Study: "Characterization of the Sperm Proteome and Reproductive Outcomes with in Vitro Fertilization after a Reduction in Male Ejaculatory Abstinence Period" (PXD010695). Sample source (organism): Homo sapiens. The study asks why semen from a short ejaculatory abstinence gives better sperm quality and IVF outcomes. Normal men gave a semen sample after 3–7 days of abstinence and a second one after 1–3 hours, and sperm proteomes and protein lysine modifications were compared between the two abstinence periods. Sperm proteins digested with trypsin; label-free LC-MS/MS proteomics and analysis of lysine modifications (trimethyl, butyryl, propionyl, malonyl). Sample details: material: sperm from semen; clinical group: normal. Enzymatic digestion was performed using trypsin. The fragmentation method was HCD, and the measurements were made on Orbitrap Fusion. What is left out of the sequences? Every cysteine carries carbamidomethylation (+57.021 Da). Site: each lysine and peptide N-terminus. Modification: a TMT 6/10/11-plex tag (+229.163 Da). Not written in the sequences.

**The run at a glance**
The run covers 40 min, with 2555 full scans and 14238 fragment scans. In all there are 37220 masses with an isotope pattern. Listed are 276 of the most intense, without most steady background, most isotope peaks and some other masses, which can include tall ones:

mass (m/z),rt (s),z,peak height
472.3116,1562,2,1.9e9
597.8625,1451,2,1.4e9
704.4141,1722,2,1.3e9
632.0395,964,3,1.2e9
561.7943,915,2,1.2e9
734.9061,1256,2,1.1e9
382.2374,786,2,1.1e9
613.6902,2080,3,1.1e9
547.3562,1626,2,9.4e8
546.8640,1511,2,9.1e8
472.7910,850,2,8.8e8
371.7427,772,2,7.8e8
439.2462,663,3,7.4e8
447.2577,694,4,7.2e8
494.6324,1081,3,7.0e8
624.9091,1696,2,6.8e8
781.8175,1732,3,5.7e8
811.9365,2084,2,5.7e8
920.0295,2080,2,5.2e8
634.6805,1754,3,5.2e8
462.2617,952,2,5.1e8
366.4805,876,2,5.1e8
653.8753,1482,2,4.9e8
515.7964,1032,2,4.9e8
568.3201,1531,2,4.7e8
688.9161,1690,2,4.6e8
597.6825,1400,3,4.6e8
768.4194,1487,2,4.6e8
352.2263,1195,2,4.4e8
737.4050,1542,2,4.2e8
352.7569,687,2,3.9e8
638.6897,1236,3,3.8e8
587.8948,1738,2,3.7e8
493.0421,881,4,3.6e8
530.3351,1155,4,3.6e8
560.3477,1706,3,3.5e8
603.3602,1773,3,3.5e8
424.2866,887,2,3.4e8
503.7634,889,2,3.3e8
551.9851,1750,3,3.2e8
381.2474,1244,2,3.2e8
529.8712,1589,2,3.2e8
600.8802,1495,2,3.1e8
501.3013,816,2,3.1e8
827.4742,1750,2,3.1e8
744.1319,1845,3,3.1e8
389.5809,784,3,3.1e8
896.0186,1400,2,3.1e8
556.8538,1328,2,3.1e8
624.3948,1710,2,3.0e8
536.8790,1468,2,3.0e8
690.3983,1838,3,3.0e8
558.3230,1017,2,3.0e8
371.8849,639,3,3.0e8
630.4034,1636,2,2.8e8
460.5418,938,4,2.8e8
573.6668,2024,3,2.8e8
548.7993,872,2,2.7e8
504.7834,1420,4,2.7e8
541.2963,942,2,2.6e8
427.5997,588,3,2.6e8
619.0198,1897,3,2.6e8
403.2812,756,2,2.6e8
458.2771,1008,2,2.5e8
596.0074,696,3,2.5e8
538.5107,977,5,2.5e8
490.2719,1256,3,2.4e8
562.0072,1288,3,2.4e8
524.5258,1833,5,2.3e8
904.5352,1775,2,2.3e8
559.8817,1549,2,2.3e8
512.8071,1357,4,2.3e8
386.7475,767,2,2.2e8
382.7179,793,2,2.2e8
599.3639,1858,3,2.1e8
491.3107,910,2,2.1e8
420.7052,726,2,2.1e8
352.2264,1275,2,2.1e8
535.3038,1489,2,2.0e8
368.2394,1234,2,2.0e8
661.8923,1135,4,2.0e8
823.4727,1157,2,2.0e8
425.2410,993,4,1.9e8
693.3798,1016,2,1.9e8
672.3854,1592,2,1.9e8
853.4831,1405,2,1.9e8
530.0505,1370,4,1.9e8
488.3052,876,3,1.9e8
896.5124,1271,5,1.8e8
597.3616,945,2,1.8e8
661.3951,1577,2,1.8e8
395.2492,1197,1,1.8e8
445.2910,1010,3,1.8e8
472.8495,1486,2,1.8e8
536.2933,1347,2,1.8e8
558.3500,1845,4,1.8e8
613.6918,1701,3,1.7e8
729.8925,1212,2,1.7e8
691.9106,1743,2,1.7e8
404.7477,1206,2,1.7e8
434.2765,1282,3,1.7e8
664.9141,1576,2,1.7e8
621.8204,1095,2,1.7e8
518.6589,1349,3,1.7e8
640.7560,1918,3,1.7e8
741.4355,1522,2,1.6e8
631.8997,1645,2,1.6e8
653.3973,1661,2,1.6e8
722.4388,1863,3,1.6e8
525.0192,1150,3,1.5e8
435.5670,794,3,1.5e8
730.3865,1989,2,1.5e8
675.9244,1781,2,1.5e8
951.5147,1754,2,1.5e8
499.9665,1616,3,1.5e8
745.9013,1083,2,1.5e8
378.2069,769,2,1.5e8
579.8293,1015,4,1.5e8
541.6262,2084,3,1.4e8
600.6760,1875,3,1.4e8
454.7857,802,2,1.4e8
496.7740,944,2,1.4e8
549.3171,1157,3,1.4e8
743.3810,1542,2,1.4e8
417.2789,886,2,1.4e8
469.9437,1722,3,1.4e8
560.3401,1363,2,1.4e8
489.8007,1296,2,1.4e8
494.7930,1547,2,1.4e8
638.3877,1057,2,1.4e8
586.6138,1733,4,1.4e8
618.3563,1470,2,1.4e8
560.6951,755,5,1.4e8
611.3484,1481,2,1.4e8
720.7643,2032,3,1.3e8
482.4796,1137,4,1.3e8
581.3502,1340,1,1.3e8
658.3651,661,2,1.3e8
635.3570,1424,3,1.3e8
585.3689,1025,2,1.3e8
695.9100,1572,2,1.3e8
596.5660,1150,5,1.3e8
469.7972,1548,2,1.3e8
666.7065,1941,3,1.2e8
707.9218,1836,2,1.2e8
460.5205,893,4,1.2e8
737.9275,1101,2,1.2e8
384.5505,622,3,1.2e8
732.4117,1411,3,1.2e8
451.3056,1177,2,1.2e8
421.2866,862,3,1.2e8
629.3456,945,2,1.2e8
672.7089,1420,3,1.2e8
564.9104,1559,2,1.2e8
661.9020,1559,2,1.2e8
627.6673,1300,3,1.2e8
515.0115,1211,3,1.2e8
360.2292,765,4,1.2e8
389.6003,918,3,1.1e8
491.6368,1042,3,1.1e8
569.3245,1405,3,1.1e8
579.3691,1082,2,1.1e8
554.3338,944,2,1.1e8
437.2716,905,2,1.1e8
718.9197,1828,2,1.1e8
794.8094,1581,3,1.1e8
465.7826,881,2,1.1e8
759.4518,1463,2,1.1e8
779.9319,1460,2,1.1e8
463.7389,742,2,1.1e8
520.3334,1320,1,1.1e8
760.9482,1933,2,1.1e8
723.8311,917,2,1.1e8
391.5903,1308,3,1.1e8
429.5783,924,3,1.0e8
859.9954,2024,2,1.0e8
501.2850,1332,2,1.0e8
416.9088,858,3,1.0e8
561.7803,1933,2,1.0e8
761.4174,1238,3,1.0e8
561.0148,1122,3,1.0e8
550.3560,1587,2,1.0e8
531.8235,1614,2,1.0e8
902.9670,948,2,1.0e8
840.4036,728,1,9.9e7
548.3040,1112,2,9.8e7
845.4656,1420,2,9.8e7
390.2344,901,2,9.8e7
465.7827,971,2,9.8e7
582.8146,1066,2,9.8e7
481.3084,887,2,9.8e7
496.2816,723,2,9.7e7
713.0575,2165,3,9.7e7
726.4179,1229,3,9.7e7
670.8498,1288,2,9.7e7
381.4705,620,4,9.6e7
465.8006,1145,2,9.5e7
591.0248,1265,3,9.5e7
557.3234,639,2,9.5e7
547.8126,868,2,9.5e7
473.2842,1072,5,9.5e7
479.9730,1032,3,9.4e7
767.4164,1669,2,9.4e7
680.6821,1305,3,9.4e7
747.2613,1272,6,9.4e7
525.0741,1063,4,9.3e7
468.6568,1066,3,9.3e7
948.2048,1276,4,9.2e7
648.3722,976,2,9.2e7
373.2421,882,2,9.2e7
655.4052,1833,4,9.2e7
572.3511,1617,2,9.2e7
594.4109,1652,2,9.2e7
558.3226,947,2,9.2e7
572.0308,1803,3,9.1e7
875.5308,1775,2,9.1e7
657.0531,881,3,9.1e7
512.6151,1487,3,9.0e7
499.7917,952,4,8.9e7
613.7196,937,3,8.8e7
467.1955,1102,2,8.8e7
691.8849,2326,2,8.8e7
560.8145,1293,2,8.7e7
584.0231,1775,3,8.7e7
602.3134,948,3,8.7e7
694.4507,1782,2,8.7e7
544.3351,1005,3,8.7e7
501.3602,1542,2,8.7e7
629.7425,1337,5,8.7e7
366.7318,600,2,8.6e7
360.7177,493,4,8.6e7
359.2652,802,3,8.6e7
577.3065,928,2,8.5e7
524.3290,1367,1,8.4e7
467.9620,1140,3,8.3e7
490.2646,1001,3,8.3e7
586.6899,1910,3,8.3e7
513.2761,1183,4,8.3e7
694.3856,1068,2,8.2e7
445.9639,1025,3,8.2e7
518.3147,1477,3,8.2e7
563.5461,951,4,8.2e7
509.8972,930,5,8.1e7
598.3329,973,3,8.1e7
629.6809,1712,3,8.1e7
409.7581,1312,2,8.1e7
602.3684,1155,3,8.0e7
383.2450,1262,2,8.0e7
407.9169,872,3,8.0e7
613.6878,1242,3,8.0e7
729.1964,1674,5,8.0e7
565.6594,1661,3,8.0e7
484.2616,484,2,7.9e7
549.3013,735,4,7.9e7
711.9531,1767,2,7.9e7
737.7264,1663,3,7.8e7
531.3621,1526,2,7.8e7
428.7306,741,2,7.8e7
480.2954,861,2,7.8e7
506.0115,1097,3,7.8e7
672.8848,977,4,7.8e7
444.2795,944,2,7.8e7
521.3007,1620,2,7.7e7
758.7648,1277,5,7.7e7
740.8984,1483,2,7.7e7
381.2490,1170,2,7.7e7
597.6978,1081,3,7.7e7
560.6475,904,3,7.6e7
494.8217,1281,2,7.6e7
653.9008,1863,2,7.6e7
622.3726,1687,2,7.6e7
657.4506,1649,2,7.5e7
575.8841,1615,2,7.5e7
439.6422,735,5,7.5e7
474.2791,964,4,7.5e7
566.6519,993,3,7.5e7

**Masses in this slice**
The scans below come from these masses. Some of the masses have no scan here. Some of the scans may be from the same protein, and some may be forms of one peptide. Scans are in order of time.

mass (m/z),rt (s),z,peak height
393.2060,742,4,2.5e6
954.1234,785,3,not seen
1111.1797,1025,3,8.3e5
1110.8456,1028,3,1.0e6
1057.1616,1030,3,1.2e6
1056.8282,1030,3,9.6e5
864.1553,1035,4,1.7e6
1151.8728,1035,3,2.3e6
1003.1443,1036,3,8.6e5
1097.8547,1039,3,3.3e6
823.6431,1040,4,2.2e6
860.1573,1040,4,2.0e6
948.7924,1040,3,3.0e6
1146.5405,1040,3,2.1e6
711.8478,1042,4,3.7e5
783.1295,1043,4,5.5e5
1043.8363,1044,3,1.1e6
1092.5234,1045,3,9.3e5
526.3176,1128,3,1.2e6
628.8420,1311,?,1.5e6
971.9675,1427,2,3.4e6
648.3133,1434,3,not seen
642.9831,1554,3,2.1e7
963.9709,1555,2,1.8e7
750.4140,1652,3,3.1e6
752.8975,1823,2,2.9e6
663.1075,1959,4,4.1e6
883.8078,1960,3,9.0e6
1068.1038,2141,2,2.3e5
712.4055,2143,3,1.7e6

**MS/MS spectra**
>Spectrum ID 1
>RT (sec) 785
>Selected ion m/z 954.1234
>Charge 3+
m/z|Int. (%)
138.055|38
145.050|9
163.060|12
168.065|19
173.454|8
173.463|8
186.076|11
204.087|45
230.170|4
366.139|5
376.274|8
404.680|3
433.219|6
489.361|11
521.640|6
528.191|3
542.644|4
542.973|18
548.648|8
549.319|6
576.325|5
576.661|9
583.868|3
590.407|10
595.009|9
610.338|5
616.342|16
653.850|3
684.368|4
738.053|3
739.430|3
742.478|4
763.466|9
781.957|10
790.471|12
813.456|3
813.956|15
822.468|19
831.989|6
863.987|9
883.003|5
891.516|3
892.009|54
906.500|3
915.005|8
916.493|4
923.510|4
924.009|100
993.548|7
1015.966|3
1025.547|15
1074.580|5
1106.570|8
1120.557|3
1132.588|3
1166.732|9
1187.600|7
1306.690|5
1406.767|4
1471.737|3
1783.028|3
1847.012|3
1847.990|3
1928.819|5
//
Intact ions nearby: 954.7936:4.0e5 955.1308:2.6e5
Match: NM(ox)QIAN(HexNAc2Hex5)HTLK [90%]
Fragment matches:
HexNAc fragment oxonium	138.055
HexNAc-2H2O oxonium	168.065
HexNAc-H2O oxonium	186.076
HexNAc oxonium	204.087
tag ion	230.170
HexHexNAc oxonium	366.139
y1+	376.274
y2+	489.361
Hex2HexNAc oxonium	528.191
Y0+++	548.648
y3+	590.407
Y1+++	616.342
Y3+++	738.053
b5-CH4SO+	739.430
Y0++	822.468
Y1++	924.009
Y2++	1025.547
Y3++	1106.570
Y4++	1187.600
Y1+	1847.012

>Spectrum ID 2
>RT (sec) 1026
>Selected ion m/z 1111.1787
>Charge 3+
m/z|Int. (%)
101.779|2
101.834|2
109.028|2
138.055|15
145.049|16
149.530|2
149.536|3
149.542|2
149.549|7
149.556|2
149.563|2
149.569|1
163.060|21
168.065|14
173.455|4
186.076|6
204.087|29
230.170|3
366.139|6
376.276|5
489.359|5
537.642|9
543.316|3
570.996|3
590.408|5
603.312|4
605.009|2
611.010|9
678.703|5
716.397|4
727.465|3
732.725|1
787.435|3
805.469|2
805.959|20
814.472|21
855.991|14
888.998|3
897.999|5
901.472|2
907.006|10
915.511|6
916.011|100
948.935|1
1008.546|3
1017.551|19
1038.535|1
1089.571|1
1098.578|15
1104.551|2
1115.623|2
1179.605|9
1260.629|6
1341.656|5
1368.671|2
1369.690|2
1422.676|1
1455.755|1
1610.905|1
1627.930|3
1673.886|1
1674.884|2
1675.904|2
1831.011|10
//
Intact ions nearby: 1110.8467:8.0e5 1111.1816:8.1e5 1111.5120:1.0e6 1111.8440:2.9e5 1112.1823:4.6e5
Match: NMQIAN(HexNAc2Hex8)HTLK at M+1 [90%]
Fragment matches:
HexNAc fragment oxonium	138.055
HexNAc-2H2O oxonium	168.065
HexNAc-H2O oxonium	186.076
HexNAc oxonium	204.087
tag ion	230.170
HexHexNAc oxonium	366.139
y1+	376.276
y2+	489.359
Y0+++	543.316
y3+	590.408
b3+	603.312
Y1+++	611.010
Y2+++	678.703
b4+	716.397
y4+	727.465
Y3+++	732.725
b5+	787.435
Y0++	814.472
b6+	901.472
Y1++	916.011
Y2++	1017.551
b7+	1038.535
Y3++	1098.578
Y4++	1179.605
Y5++	1260.629
Y0+	1627.930
Y1+	1831.011

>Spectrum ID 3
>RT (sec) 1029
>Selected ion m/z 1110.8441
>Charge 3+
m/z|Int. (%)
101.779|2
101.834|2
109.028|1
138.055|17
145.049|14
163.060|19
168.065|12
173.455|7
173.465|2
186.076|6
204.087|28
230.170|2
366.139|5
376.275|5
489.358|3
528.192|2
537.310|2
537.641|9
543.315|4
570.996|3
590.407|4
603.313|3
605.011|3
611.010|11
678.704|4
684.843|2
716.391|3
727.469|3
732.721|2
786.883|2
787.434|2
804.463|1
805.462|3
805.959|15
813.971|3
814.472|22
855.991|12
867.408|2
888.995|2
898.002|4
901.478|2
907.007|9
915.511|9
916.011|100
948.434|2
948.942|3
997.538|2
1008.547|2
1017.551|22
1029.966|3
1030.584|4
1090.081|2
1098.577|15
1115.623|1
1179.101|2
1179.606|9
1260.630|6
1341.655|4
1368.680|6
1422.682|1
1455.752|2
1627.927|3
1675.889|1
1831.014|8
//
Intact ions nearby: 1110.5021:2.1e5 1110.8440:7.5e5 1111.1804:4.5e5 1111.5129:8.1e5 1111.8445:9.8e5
Match: NMQIAN(HexNAc2Hex8)HTLK [90%]
Fragment matches:
HexNAc fragment oxonium	138.055
HexNAc-2H2O oxonium	168.065
HexNAc-H2O oxonium	186.076
HexNAc oxonium	204.087
tag ion	230.170
HexHexNAc oxonium	366.139
y1+	376.275
y2+	489.358
Hex2HexNAc oxonium	528.192
Y0+++	543.315
y3+	590.407
b3+	603.313
Y1+++	611.010
Y2+++	678.704
b4+	716.391
y4+	727.469
Y3+++	732.721
b5+	787.434
Y0++	814.472
b6+	901.478
Y1++	916.011
Y2++	1017.551
Y3++	1098.577
Y4++	1179.606
Y5++	1260.630
Y0+	1627.927
Y1+	1831.014

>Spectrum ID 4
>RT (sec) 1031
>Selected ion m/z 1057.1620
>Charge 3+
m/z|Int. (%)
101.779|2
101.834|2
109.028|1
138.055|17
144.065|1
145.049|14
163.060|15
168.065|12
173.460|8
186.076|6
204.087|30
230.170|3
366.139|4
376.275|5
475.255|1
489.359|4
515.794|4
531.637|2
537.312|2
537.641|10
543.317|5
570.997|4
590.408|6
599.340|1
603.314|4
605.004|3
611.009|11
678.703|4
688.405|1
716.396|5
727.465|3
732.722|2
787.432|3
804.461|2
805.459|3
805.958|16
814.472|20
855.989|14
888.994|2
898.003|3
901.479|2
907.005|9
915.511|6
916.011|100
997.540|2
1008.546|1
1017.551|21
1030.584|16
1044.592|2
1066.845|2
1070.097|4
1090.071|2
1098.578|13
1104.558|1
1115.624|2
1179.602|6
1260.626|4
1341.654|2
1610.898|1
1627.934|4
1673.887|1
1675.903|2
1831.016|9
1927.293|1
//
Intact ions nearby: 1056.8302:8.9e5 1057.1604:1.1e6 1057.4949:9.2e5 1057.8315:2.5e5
Match: NMQIAN(HexNAc2Hex7)HTLK at M+1 [90%]
Fragment matches:
HexNAc fragment oxonium	138.055
HexNAc fragment oxonium	144.065
HexNAc-2H2O oxonium	168.065
HexNAc-H2O oxonium	186.076
HexNAc oxonium	204.087
tag ion	230.170
HexHexNAc oxonium	366.139
y1+	376.275
b2+	475.255
y2+	489.359
Y0+++	543.317
y3+	590.408
b3+	603.314
Y1+++	611.009
Y2+++	678.703
a4+	688.405
b4+	716.396
y4+	727.465
Y3+++	732.722
b5+	787.432
Y0++	814.472
b6+	901.479
Y1++	916.011
Y2++	1017.551
Y3++	1098.578
Y4++	1179.602
Y5++	1260.626
Y0+	1627.934
Y1+	1831.016

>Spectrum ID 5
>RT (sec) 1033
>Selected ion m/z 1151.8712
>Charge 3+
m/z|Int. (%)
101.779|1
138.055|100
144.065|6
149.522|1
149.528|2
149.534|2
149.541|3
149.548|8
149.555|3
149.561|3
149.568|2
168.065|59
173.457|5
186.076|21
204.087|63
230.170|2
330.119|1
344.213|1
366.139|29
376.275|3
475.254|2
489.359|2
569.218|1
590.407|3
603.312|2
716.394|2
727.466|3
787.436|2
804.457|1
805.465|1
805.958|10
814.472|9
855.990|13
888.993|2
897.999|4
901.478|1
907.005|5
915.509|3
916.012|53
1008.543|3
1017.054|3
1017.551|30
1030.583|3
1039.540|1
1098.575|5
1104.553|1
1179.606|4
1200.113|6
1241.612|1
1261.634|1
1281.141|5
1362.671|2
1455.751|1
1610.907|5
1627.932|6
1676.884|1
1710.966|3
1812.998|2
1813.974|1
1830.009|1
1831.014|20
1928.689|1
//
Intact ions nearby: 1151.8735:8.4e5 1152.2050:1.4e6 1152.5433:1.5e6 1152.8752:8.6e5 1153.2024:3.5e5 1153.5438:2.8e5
Match: NMQIAN(HexNAc5Hex5)HTLK [90%]
Fragment matches:
HexNAc fragment oxonium	138.055
HexNAc fragment oxonium	144.065
HexNAc-2H2O oxonium	168.065
HexNAc-H2O oxonium	186.076
HexNAc oxonium	204.087
tag ion	230.170
b1+	344.213
HexHexNAc oxonium	366.139
y1+	376.275
b2+	475.254
y2+	489.359
y3+	590.407
b3+	603.312
b4+	716.394
y4+	727.466
b5+	787.436
Y0++	814.472
b6+	901.478
Y1++	916.012
Y2++	1017.551
Y3++	1098.575
Y4++	1179.606
Y0+	1627.932
Y1+	1831.014

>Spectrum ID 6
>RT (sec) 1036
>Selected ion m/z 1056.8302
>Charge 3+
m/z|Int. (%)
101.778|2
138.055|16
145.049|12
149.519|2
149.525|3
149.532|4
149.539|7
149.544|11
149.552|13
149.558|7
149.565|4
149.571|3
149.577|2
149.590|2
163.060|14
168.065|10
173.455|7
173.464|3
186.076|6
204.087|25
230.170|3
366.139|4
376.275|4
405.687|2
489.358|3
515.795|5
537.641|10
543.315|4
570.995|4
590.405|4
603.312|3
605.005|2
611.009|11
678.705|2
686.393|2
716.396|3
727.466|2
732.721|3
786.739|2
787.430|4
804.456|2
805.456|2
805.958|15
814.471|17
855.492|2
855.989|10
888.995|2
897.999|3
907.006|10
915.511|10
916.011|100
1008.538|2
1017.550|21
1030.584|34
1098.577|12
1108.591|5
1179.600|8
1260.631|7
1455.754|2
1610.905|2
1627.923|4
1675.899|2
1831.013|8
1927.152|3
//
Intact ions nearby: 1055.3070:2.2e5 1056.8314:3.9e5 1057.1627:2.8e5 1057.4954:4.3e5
Match: NMQIAN(HexNAc2Hex7)HTLK [90%]
Fragment matches:
HexNAc fragment oxonium	138.055
HexNAc-2H2O oxonium	168.065
HexNAc-H2O oxonium	186.076
HexNAc oxonium	204.087
tag ion	230.170
HexHexNAc oxonium	366.139
y1+	376.275
y2+	489.358
Y0+++	543.315
y3+	590.405
b3+	603.312
Y1+++	611.009
Y2+++	678.705
b4+	716.396
y4+	727.466
Y3+++	732.721
Y4+++	786.739
b5+	787.430
Y0++	814.471
Y1++	916.011
Y2++	1017.550
Y3++	1098.577
Y4++	1179.600
Y5++	1260.631
Y0+	1627.923
Y1+	1831.013

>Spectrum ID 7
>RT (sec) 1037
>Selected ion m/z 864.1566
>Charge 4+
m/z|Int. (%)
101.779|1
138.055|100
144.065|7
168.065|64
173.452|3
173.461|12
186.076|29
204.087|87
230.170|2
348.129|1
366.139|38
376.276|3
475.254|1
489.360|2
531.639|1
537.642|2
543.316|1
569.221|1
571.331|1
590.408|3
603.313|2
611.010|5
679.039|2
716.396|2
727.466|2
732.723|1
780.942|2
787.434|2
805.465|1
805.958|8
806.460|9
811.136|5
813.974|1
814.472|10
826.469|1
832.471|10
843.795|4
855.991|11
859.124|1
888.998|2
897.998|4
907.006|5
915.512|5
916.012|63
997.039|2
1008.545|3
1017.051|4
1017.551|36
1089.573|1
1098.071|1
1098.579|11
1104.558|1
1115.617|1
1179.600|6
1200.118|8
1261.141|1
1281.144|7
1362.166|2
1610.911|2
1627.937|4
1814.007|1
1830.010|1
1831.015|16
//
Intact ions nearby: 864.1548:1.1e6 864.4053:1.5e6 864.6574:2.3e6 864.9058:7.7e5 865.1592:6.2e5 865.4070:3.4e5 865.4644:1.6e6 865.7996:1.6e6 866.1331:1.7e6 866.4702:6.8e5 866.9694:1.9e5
Match: NMQIAN(HexNAc5Hex5)HTLK [90%]
Fragment matches:
HexNAc fragment oxonium	138.055
HexNAc fragment oxonium	144.065
HexNAc-2H2O oxonium	168.065
HexNAc-H2O oxonium	186.076
HexNAc oxonium	204.087
tag ion	230.170
HexHexNAc oxonium	366.139
y1+	376.276
b2+	475.254
y2+	489.360
Y0+++	543.316
y3+	590.408
b3+	603.313
Y1+++	611.010
b4+	716.396
y4+	727.466
Y3+++	732.723
b5+	787.434
Y0++	814.472
Y1++	916.012
Y2++	1017.551
Y3++	1098.579
Y4++	1179.600
Y0+	1627.937
Y1+	1831.015

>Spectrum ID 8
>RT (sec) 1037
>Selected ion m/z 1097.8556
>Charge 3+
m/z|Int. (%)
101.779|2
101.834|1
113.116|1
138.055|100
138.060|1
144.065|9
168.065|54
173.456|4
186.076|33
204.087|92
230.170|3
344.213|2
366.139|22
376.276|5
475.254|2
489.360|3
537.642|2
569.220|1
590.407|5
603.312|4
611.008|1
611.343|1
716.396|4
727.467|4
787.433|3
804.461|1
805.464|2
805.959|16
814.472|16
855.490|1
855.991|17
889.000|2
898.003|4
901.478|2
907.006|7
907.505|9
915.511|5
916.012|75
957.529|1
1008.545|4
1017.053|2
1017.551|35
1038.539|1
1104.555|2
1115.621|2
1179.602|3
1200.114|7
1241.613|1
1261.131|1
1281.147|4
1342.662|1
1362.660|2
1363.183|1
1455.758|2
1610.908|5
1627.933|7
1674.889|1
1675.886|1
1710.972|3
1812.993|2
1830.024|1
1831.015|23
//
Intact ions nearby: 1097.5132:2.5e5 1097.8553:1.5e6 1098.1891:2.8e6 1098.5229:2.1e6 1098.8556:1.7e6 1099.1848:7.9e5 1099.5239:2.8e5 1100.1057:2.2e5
Match: NMQIAN(HexNAc5Hex4)HTLK [90%]
Fragment matches:
HexNAc fragment oxonium	138.055
HexNAc fragment oxonium	144.065
HexNAc-2H2O oxonium	168.065
HexNAc-H2O oxonium	186.076
HexNAc oxonium	204.087
tag ion	230.170
b1+	344.213
HexHexNAc oxonium	366.139
y1+	376.276
b2+	475.254
y2+	489.360
y3+	590.407
b3+	603.312
Y1+++	611.008
Y1+++ 13C	611.343
b4+	716.396
y4+	727.467
b5+	787.433
Y0++	814.472
b6+	901.478
Y1++	916.012
Y2++	1017.551
b7+	1038.539
Y4++	1179.602
Y0+	1627.933
Y1+	1831.015

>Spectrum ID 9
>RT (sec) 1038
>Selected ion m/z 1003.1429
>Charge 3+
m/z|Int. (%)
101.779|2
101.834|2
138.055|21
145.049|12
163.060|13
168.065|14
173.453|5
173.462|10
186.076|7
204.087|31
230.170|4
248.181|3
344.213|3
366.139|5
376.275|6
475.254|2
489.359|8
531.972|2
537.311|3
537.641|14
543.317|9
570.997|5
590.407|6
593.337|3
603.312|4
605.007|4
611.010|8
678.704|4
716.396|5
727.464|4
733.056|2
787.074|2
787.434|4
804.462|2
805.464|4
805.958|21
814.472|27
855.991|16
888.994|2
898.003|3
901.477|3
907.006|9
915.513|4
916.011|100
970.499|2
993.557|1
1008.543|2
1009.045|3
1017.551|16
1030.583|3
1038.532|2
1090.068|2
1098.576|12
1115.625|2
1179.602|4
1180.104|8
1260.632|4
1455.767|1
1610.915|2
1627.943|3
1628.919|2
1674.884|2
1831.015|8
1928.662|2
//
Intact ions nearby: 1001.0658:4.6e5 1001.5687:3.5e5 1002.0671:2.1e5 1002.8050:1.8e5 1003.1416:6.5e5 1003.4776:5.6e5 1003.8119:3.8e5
Match: NMQIAN(HexNAc2Hex6)HTLK at M+1 [90%]
Fragment matches:
HexNAc fragment oxonium	138.055
HexNAc-2H2O oxonium	168.065
HexNAc-H2O oxonium	186.076
HexNAc oxonium	204.087
tag ion	230.170
b1+	344.213
HexHexNAc oxonium	366.139
y1+	376.275
b2+	475.254
y2+	489.359
Y0+++	543.317
y3+	590.407
b3+	603.312
Y1+++	611.010
Y2+++	678.704
b4+	716.396
y4+	727.464
b5+	787.434
Y0++	814.472
b6+	901.477
Y1++	916.011
Y2++	1017.551
b7+	1038.532
Y3++	1098.576
Y4++	1179.602
Y4++ 13C	1180.104
Y5++	1260.632
Y0+	1627.943
Y1+	1831.015

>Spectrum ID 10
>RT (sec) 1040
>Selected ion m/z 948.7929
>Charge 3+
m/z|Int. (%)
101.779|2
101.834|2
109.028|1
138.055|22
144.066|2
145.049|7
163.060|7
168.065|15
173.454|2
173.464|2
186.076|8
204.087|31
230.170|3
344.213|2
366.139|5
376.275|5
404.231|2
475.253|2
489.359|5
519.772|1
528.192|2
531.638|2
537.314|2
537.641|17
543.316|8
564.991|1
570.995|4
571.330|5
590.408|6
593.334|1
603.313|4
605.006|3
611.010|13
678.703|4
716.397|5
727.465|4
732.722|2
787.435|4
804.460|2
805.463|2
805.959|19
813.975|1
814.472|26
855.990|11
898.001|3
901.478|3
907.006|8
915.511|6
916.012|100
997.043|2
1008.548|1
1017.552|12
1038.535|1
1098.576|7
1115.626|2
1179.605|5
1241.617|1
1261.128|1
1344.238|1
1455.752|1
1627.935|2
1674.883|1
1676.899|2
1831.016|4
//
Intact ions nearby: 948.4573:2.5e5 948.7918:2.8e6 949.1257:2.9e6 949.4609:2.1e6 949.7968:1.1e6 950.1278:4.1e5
Match: NMQIAN(HexNAc2Hex5)HTLK [90%]
Fragment matches:
HexNAc fragment oxonium	138.055
HexNAc fragment oxonium	144.066
HexNAc-2H2O oxonium	168.065
HexNAc-H2O oxonium	186.076
HexNAc oxonium	204.087
tag ion	230.170
b1+	344.213
HexHexNAc oxonium	366.139
y1+	376.275
b2+	475.253
y2+	489.359
b7++	519.772
Hex2HexNAc oxonium	528.192
Y0+++	543.316
y3+	590.408
b3+	603.313
Y1+++	611.010
Y2+++	678.703
b4+	716.397
y4+	727.465
Y3+++	732.722
b5+	787.435
Y0++	814.472
b6+	901.478
Y1++	916.012
Y2++	1017.552
b7+	1038.535
Y3++	1098.576
Y4++	1179.605
Y0+	1627.935
Y1+	1831.016

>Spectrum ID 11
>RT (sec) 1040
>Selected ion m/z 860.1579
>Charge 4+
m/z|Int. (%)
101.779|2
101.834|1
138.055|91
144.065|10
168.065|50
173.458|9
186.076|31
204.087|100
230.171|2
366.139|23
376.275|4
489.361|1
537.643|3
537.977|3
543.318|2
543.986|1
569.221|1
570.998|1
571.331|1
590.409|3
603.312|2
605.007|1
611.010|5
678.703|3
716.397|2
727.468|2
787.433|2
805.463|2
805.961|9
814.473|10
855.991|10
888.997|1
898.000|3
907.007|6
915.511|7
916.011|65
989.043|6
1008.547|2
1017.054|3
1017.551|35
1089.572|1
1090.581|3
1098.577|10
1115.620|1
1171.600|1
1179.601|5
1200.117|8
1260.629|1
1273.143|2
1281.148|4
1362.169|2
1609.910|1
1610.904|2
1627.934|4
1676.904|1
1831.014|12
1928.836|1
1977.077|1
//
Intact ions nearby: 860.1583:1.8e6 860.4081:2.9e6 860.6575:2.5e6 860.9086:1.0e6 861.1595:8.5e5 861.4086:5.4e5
Match: NMQIAN(HexNAc5Hex4Fuc1)HTLK [90%]
Fragment matches:
HexNAc fragment oxonium	138.055
HexNAc fragment oxonium	144.065
HexNAc-2H2O oxonium	168.065
HexNAc-H2O oxonium	186.076
HexNAc oxonium	204.087
tag ion	230.171
HexHexNAc oxonium	366.139
y1+	376.275
y2+	489.361
Y0+++	543.318
y3+	590.409
b3+	603.312
Y1+++	611.010
Y2+++	678.703
b4+	716.397
y4+	727.468
b5+	787.433
Y0++	814.473
Y1++	916.011
Y1+Fuc++	989.043
Y2++	1017.551
Y2+Fuc++	1090.581
Y3++	1098.577
Y4++	1179.601
Y5++	1260.629
Y0+	1627.934
Y1+	1831.014
Y1+Fuc+	1977.077

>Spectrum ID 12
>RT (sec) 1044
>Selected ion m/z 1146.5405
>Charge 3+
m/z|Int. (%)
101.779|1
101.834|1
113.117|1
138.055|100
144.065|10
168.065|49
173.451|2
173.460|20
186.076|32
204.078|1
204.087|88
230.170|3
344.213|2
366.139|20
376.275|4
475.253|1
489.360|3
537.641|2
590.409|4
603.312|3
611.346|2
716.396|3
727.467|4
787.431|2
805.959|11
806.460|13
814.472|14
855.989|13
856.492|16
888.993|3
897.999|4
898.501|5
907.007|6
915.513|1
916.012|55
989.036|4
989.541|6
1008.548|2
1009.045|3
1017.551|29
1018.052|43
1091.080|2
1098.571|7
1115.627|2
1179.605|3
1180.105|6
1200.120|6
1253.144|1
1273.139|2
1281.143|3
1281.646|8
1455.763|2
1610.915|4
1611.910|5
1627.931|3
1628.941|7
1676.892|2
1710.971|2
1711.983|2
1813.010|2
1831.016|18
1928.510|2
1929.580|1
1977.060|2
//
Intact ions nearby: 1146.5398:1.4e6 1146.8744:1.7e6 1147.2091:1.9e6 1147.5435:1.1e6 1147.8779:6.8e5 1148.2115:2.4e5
Match: NMQIAN(HexNAc5Hex4Fuc1)HTLK [90%]
Fragment matches:
HexNAc fragment oxonium	138.055
HexNAc fragment oxonium	144.065
HexNAc-2H2O oxonium	168.065
HexNAc-H2O oxonium	186.076
HexNAc oxonium	204.087
tag ion	230.170
b1+	344.213
HexHexNAc oxonium	366.139
y1+	376.275
b2+	475.253
y2+	489.360
y3+	590.409
b3+	603.312
b4+	716.396
y4+	727.467
b5+	787.431
Y0++	814.472
Y1++	916.012
Y1+Fuc++	989.036
Y1+Fuc++ 13C	989.541
Y2++	1017.551
Y2++ 13C	1018.052
Y3++	1098.571
Y4++	1179.605
Y4++ 13C	1180.105
Y0+	1627.931
Y1+	1831.016
Y1+Fuc+	1977.060

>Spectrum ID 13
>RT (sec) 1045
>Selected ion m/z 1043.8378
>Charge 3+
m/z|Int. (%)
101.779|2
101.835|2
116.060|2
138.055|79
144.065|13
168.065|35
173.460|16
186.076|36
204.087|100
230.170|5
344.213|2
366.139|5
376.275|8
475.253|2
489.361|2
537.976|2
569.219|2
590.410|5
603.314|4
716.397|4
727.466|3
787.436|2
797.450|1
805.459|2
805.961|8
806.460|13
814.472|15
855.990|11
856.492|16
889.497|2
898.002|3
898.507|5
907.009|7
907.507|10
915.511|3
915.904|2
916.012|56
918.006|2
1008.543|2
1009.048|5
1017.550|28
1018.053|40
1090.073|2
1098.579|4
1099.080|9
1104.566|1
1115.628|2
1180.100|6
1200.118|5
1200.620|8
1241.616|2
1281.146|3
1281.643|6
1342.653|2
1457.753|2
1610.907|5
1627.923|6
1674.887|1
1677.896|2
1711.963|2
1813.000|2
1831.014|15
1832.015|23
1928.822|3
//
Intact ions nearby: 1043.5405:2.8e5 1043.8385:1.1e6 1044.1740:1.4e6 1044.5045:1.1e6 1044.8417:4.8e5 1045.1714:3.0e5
Match: NMQIAN(HexNAc5Hex3)HTLK [90%]
Fragment matches:
HexNAc fragment oxonium	138.055
HexNAc fragment oxonium	144.065
HexNAc-2H2O oxonium	168.065
HexNAc-H2O oxonium	186.076
HexNAc oxonium	204.087
tag ion	230.170
b1+	344.213
HexHexNAc oxonium	366.139
y1+	376.275
b2+	475.253
y2+	489.361
y3+	590.410
b3+	603.314
b4+	716.397
y4+	727.466
b5+	787.436
Y0++	814.472
Y1++	916.012
Y2++	1017.550
Y2++ 13C	1018.053
Y3++	1098.579
Y3++ 13C	1099.080
Y0+	1627.923
Y1+	1831.014
Y1+ 13C	1832.015

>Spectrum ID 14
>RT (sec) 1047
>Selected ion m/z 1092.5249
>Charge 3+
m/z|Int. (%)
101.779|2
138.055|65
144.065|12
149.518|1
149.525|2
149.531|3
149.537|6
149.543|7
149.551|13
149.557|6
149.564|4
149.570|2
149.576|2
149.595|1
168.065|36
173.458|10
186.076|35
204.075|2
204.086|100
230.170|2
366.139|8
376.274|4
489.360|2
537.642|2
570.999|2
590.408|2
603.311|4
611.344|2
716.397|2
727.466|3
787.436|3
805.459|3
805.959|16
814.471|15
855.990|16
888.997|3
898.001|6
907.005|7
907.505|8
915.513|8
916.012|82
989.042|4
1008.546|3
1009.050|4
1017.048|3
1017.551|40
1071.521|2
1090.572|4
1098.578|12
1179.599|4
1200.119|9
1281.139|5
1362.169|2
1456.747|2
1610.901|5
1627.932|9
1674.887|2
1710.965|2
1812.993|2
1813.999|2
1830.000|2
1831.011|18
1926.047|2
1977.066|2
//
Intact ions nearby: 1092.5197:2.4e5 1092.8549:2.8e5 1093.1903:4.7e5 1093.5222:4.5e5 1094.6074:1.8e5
Match: NMQIAN(HexNAc5Hex3Fuc1)HTLK [90%]
Fragment matches:
HexNAc fragment oxonium	138.055
HexNAc fragment oxonium	144.065
HexNAc-2H2O oxonium	168.065
HexNAc-H2O oxonium	186.076
HexNAc oxonium	204.086
tag ion	230.170
HexHexNAc oxonium	366.139
y1+	376.274
y2+	489.360
y3+	590.408
b3+	603.311
b4+	716.397
y4+	727.466
b5+	787.436
Y0++	814.471
Y1++	916.012
Y1+Fuc++	989.042
Y2++	1017.551
Y2+Fuc++	1090.572
Y3++	1098.578
Y4++	1179.599
Y0+	1627.932
Y1+	1831.011
Y1+Fuc+	1977.066

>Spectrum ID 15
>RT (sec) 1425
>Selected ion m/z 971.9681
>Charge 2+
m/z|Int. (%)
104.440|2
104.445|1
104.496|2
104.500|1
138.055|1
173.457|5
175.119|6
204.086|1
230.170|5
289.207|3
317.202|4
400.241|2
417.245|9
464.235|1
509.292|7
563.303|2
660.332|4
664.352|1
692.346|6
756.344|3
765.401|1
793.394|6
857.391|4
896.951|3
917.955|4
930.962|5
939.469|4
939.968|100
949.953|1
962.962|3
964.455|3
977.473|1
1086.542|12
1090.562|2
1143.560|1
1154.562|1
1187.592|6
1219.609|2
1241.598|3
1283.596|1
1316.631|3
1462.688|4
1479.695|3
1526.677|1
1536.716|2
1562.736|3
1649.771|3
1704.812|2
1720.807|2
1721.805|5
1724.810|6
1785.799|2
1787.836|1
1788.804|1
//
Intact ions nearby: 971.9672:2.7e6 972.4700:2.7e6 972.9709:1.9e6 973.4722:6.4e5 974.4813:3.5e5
Match: SM(ox)YETPSLEQDLER [99%]
Fragment matches:
y1+	175.119
tag ion	230.170
a1+	289.207
b1+	317.202
b2-CH4SO+	400.241
y3+	417.245
b2+	464.235
b3-CH4SO+	563.303
y5+	660.332
b4-CH4SO+	692.346
b4+	756.344
b5-CH4SO+	793.394
b5+	857.391
precursor-CH4SO++	939.968
precursor-H2O++	962.962
b7-CH4SO+	977.473
y9+	1086.542
b8-CH4SO+	1090.562
b8+	1154.562
y10+	1187.592
b9-CH4SO+	1219.609
b9+	1283.596
y11+	1316.631
b11-CH4SO+	1462.688
y12+	1479.695
b11+	1526.677
y13-CH4SO+	1562.736
b13-CH4SO+	1704.812

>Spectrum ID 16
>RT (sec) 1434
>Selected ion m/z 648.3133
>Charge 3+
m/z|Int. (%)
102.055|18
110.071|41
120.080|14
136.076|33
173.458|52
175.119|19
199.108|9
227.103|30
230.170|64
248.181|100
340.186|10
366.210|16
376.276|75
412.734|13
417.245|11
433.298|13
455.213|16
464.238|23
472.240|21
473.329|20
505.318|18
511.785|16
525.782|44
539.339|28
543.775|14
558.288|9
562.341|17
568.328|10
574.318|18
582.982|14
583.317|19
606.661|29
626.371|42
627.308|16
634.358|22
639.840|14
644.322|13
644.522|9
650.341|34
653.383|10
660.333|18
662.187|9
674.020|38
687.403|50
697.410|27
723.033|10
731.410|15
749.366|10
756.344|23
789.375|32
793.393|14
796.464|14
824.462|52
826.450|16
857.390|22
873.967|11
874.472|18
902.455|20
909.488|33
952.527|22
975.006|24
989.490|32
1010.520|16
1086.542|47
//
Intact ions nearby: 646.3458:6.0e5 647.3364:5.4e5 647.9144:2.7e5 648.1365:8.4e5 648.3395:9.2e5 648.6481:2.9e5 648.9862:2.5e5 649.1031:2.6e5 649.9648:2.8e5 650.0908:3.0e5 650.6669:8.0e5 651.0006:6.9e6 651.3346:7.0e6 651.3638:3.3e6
Same neutral mass as scan 15, at another charge and at about the same time. Shared peaks include scan 15's b2+, b4+, b5+, y1+, y3+, y5+ and y9+.
Match: SM(ox)YETPSLEQDLER [99%]
Fragment matches:
imm(E)	102.055
imm(Y)	136.076
y1+	175.119
tag ion	230.170
y3+	417.245
b2+	464.238
y9++	543.775
b3+	627.308
y5+	660.333
b4+	756.344
y6+	789.375
b5-CH4SO+	793.393
b5+	857.390
y7+	902.455
y8+	989.490
y9+	1086.542

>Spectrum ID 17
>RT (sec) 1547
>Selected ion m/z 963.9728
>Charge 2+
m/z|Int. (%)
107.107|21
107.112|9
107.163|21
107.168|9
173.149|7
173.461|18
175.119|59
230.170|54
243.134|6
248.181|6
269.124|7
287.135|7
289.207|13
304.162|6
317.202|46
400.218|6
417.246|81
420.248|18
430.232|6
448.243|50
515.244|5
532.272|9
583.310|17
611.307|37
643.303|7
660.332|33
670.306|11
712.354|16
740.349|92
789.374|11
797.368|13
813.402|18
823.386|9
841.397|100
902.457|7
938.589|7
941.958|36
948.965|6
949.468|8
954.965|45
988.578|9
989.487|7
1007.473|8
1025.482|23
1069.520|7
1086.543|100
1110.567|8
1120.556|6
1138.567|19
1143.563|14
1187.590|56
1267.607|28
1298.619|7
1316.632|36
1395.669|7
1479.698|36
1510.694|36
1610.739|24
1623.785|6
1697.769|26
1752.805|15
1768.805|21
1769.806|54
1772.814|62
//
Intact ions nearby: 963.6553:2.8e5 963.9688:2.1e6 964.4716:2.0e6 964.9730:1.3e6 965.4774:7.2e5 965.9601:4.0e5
Relative to scan 16, the neutral mass is about 15.99 Da lighter. The peaks in common include that scan's y1+, y3+, y5+, y6+, y7+, y8+ and y9+. Moved by the same mass: scan 16's b2+ to 448.243, b3+ to 611.307, b4+ to 740.349, b5+ to 841.397.
Match: SMYETPSLEQDLER [99%]
Fragment matches:
y1+	175.119
tag ion	230.170
internal-LE	243.134
y2-NH3+	287.135
a1+	289.207
y2+	304.162
b1+	317.202
y3-NH3+	400.218
y3+	417.246
a2+	420.248
b2-H2O+	430.232
b2+	448.243
y4-NH3+	515.244
y4+	532.272
a3+	583.310
b3+	611.307
y5-NH3+	643.303
y5+	660.332
internal-PSLEQD	670.306
a4+	712.354
b4+	740.349
y6+	789.374
a5+	813.402
b5-H2O+	823.386
b5+	841.397
y7+	902.457
precursor-H2O++	954.965
y8+	989.487
b7-H2O+	1007.473
b7+	1025.482
y9-NH3+	1069.520
y9+	1086.543
a8+	1110.567
b8-H2O+	1120.556
b8+	1138.567
y10+	1187.590
b9+	1267.607
y11-H2O+	1298.619
y11+	1316.632
b10+	1395.669
y12+	1479.698
b11+	1510.694
y13+	1610.739
b12+	1623.785
b13+	1752.805

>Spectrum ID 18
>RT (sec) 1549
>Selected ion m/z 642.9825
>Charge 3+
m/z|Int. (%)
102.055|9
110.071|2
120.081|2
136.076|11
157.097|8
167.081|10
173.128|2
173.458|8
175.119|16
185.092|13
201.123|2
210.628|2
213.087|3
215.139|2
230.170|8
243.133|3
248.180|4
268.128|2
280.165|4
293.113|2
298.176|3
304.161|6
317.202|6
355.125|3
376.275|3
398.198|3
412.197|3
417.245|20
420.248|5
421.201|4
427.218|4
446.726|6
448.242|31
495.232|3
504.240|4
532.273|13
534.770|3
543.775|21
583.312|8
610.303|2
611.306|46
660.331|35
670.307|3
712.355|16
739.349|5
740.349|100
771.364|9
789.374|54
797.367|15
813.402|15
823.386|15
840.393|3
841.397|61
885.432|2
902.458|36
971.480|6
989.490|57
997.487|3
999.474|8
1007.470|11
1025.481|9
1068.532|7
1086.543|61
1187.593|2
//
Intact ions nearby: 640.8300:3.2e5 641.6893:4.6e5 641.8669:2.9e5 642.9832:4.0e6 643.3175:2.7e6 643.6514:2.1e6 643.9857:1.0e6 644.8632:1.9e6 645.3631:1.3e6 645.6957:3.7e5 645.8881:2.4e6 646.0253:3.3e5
The same neutral mass as scan 17, in a different charge state and at about the same time. The peaks in common include that scan's y3+, y4+, y5+, y6+, y7+, y8+, y9+ and y10+.
Match: SMYETPSLEQDLER [99%]
Fragment matches:
imm(E)	102.055
imm(Y)	136.076
internal-PS-CO	157.097
internal-PS-H2O	167.081
internal-SL-CO	173.128
y1+	175.119
internal-PS	185.092
internal-SL	201.123
internal-LE-CO	215.139
tag ion	230.170
internal-LE	243.133
internal-PSL-H2O	280.165
internal-YE	293.113
internal-PSL	298.176
y2+	304.161
b1+	317.202
y3+	417.245
a2+	420.248
internal-PSLE	427.218
b2+	448.242
y4+	532.273
y9-H2O++	534.770
y9++	543.775
a3+	583.312
b3+	611.306
y5+	660.331
internal-PSLEQD	670.307
a4+	712.355
b4+	740.349
y6-H2O+	771.364
y6+	789.374
y13-NH3++	797.367
a5+	813.402
b5-H2O+	823.386
b5+	841.397
y7-NH3+	885.432
y7+	902.458
y8-H2O+	971.480
y8+	989.490
a7+	997.487
b7-H2O+	1007.470
b7+	1025.481
y9-H2O+	1068.532
y9+	1086.543
y10+	1187.593

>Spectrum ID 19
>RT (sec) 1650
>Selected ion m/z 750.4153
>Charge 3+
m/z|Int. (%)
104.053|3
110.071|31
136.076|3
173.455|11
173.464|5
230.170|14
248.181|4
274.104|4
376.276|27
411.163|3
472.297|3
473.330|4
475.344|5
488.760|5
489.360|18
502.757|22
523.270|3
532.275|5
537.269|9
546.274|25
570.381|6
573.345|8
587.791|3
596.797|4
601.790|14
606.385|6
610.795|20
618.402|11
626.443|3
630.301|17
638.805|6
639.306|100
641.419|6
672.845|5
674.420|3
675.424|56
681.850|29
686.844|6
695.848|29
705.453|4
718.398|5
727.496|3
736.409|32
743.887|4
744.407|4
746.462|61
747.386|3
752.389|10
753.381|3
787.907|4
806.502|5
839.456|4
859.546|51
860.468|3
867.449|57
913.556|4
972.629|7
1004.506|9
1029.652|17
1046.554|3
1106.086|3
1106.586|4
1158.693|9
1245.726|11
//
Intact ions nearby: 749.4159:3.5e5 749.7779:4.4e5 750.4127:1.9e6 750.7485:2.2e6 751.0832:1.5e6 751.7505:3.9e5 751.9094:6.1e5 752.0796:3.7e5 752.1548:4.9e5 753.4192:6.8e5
Match: EITYMHSEGILAGELK [99%]
Fragment matches:
imm(M)	104.053
imm(H)	110.071
imm(Y)	136.076
tag ion	230.170
internal-SEG	274.104
y1+	376.276
internal-HSEG	411.163
b2+	472.297
y2+	489.360
b6++	502.757
b7-H2O++	537.269
b7++	546.274
b3+	573.345
b8-H2O++	601.790
b8++	610.795
y3+	618.402
b9-H2O++	630.301
b9++	639.306
y4+	675.424
b10-H2O++	686.844
b10++	695.848
b4-H2O+	718.398
b4+	736.409
precursor-H2O+++	744.407
y5+	746.462
b11++	752.389
b12++	787.907
a5+	839.456
y6+	859.546
b5+	867.449
y7+	972.629
b6+	1004.506
y8+	1029.652
y9+	1158.693
y10+	1245.726

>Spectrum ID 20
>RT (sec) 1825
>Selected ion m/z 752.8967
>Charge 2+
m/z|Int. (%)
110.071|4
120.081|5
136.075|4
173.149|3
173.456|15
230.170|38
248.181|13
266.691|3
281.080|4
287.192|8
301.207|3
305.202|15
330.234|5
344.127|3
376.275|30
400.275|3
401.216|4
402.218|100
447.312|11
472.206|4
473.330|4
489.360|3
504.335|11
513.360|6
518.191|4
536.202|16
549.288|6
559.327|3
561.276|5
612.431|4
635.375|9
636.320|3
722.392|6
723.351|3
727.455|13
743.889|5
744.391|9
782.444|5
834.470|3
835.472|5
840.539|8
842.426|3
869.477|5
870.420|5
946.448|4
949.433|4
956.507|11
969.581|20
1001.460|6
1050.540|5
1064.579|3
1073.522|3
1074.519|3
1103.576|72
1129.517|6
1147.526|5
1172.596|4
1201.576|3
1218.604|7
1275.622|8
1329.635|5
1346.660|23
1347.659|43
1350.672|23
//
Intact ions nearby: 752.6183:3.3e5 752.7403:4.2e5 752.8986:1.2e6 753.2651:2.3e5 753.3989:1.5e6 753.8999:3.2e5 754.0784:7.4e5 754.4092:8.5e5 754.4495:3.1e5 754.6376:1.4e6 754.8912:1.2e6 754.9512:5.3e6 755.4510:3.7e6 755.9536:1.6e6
Match: GN(deam)FSSFMQK [99%]
Fragment matches:
imm(F)	120.081
tag ion	230.170
b1+	287.192
y1+	376.275
b2+	402.218
y2+	504.335
b3+	549.288
y3+	635.375
b4+	636.320
b5+	723.351
precursor-H2O++	743.889
precursor-NH3++	744.391
y4+	782.444
a6+	842.426
y5+	869.477
b6+	870.420
y6+	956.507
b7+	1001.460
y7+	1103.576
b8+	1129.517
y8-NH3+	1201.576
y8+	1218.604

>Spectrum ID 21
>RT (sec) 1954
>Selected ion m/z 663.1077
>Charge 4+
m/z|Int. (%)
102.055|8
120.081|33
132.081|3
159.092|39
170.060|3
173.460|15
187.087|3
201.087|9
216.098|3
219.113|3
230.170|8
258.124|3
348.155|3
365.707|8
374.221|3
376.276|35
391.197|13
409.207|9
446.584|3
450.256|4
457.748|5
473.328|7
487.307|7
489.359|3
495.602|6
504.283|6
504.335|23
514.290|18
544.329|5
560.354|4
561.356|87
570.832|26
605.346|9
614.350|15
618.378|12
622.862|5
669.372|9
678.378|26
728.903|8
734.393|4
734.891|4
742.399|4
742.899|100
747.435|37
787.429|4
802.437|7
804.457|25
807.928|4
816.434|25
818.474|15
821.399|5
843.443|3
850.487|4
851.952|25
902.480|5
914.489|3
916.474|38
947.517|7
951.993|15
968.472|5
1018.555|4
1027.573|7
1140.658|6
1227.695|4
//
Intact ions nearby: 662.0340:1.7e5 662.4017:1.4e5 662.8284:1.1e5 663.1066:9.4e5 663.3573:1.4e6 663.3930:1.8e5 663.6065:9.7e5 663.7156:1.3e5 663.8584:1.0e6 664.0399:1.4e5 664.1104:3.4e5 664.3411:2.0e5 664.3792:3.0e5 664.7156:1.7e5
Match: RQEEAALLSQEFAEAWGQK [99%]
Fragment matches:
imm(E)	102.055
imm(F)	120.081
imm(W)	159.092
internal-EA	201.087
internal-SQ	216.098
internal-FA	219.113
tag ion	230.170
internal-AW	258.124
internal-EFA	348.155
y4-NH3++	365.707
y4++	374.221
y1+	376.276
b6++	457.748
y2-NH3+	487.307
y2+	504.335
b7++	514.290
y3-NH3+	544.329
y3+	561.356
b8++	570.832
b9-H2O++	605.346
b9++	614.350
b10-H2O++	669.372
b10++	678.378
b11-NH3++	734.393
b11-NH3++ 13C	734.891
b11++	742.899
y4+	747.435
b12-NH3++	807.928
b12++	816.434
y5+	818.474
b13++	851.952
b6+	914.489
b14++	916.474
y6+	947.517
b15++	951.993
y7+	1018.555
b7+	1027.573
b8+	1140.658
b9+	1227.695

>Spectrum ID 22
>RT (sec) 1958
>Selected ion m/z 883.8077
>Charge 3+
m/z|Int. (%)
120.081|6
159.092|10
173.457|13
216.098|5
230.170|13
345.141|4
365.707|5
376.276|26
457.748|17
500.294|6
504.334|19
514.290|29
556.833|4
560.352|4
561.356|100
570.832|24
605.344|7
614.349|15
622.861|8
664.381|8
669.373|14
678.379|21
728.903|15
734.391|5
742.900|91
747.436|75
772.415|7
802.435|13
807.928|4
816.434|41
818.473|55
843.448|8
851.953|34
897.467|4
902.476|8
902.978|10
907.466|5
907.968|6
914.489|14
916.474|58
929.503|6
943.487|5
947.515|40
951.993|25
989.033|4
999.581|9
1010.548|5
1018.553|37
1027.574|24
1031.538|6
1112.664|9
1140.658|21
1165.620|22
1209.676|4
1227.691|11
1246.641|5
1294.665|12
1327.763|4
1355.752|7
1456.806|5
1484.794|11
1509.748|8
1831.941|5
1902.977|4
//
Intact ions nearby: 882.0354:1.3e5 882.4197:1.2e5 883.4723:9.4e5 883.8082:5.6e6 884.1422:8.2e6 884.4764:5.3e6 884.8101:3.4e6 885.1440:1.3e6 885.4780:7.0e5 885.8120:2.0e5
Same neutral mass as scan 21, in a different charge state and at about the same time. The peaks in common include scan 21's b15++, y1+, y2+, y3+, y4+, y5+, y6+ and y7+.
Match: RQEEAALLSQEFAEAWGQK [99%]
Fragment matches:
imm(F)	120.081
imm(W)	159.092
internal-SQ	216.098
tag ion	230.170
internal-SQE	345.141
y4-NH3++	365.707
y1+	376.276
b6++	457.748
y2+	504.334
b7++	514.290
y3+	561.356
b8++	570.832
b9-H2O++	605.344
b9++	614.349
b10-H2O++	669.373
b10++	678.379
b11-NH3++	734.391
b11++	742.900
y4+	747.436
b4+	772.415
b12-NH3++	807.928
b12++	816.434
y5+	818.473
b5+	843.448
b13++	851.953
b6-NH3+	897.467
b14-H2O++	907.466
b14-NH3++	907.968
b6+	914.489
b14++	916.474
y6-H2O+	929.503
b15-NH3++	943.487
y6+	947.515
b15++	951.993
a7+	999.581
b7-NH3+	1010.548
y7+	1018.553
b7+	1027.574
a8+	1112.664
b8+	1140.658
y8+	1165.620
b9-H2O+	1209.676
b9+	1227.691
y9+	1294.665
b10+	1355.752
a11+	1456.806
b11+	1484.794
y11+	1509.748
b14+	1831.941
b15+	1902.977

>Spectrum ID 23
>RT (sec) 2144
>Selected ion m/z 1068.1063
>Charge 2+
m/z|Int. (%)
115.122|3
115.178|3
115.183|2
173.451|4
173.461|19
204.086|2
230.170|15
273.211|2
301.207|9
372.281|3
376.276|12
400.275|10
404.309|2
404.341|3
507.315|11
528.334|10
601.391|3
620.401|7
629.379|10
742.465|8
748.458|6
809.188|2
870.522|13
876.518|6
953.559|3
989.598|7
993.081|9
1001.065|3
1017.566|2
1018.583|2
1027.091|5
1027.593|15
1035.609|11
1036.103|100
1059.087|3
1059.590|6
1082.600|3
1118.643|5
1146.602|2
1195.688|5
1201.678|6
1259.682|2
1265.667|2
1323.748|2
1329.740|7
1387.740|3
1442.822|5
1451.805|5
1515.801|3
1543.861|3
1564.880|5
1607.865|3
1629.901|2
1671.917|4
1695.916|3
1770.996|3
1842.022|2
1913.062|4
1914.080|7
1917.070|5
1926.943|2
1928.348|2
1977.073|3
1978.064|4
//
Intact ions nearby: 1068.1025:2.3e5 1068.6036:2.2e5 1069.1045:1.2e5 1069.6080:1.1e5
Match: AVQTLQM(ox)ELQQIMK [99%]
Fragment matches:
tag ion	230.170
a1+	273.211
b1+	301.207
a2+	372.281
y1+	376.276
b2+	400.275
y2+	507.315
b3+	528.334
y3+	620.401
b4+	629.379
b5+	742.465
y4+	748.458
b6+	870.522
y5+	876.518
b7-CH4SO+	953.559
y6+	989.598
b7+	1017.566
precursor-CH4SO++	1036.103
precursor-H2O++	1059.087
precursor-NH3++	1059.590
b8-CH4SO+	1082.600
y7+	1118.643
b8+	1146.602
b9-CH4SO+	1195.688
y8-CH4SO+	1201.678
b9+	1259.682
y8+	1265.667
b10-CH4SO+	1323.748
y9-CH4SO+	1329.740
b10+	1387.740
y10-CH4SO+	1442.822
b11-CH4SO+	1451.805
b11+	1515.801
y11-CH4SO+	1543.861
b12-CH4SO+	1564.880
y11+	1607.865
y12-CH4SO+	1671.917
b13-CH4SO+	1695.916
y13-CH4SO+	1770.996

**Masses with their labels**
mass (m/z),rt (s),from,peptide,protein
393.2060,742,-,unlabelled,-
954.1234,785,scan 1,NM(ox)QIAN(HexNAc2Hex5)HTLK,ACE
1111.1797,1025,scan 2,NMQIAN(HexNAc2Hex8)HTLK at M+1,ACE
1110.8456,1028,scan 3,NMQIAN(HexNAc2Hex8)HTLK,ACE
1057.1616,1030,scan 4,NMQIAN(HexNAc2Hex7)HTLK at M+1,ACE
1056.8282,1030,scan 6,NMQIAN(HexNAc2Hex7)HTLK,ACE
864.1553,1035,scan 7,NMQIAN(HexNAc5Hex5)HTLK,ACE
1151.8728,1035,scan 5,NMQIAN(HexNAc5Hex5)HTLK,ACE
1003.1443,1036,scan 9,NMQIAN(HexNAc2Hex6)HTLK at M+1,ACE
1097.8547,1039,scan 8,NMQIAN(HexNAc5Hex4)HTLK,ACE
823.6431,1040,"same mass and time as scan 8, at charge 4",NMQIAN(HexNAc5Hex4)HTLK,ACE
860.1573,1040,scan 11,NMQIAN(HexNAc5Hex4Fuc1)HTLK,ACE
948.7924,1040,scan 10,NMQIAN(HexNAc2Hex5)HTLK,ACE
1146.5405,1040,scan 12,NMQIAN(HexNAc5Hex4Fuc1)HTLK,ACE
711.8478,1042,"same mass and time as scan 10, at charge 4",NMQIAN(HexNAc2Hex5)HTLK,ACE
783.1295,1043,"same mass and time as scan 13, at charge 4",NMQIAN(HexNAc5Hex3)HTLK,ACE
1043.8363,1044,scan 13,NMQIAN(HexNAc5Hex3)HTLK,ACE
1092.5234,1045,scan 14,NMQIAN(HexNAc5Hex3Fuc1)HTLK,ACE
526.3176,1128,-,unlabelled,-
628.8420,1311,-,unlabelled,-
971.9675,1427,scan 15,SM(ox)YETPSLEQDLER,ACE
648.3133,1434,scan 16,SM(ox)YETPSLEQDLER,ACE
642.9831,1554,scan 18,SMYETPSLEQDLER,ACE
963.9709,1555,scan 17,SMYETPSLEQDLER,ACE
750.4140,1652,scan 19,EITYMHSEGILAGELK,GFPT1 (or a close relative)
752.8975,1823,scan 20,GN(deam)FSSFMQK,GFPT1
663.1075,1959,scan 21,RQEEAALLSQEFAEAWGQK,ACE
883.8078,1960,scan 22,RQEEAALLSQEFAEAWGQK,ACE
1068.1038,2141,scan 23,AVQTLQM(ox)ELQQIMK,GFPT1
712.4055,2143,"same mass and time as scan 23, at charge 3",AVQTLQM(ox)ELQQIMK,GFPT1

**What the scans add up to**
- Scans 1, 2, 3, 4, 5, 6, 7, 8, 9, 10, 11, 12, 13, 14, 15, 16, 17, 18, 21 and 22: 3 peptides of Angiotensin-converting enzyme (ACE, P12821). These scans cover residues 82-100, 690-699 and 827-840 of its 1306 residues.
- Scans 19, 20 and 23: 3 peptides of Glutamine--fructose-6-phosphate aminotransferase [isomerizing] 1 (GFPT1, Q06210). These scans cover residues 323-345 and 579-594 of its 699 residues. 1 of the peptides could also come from a close relative.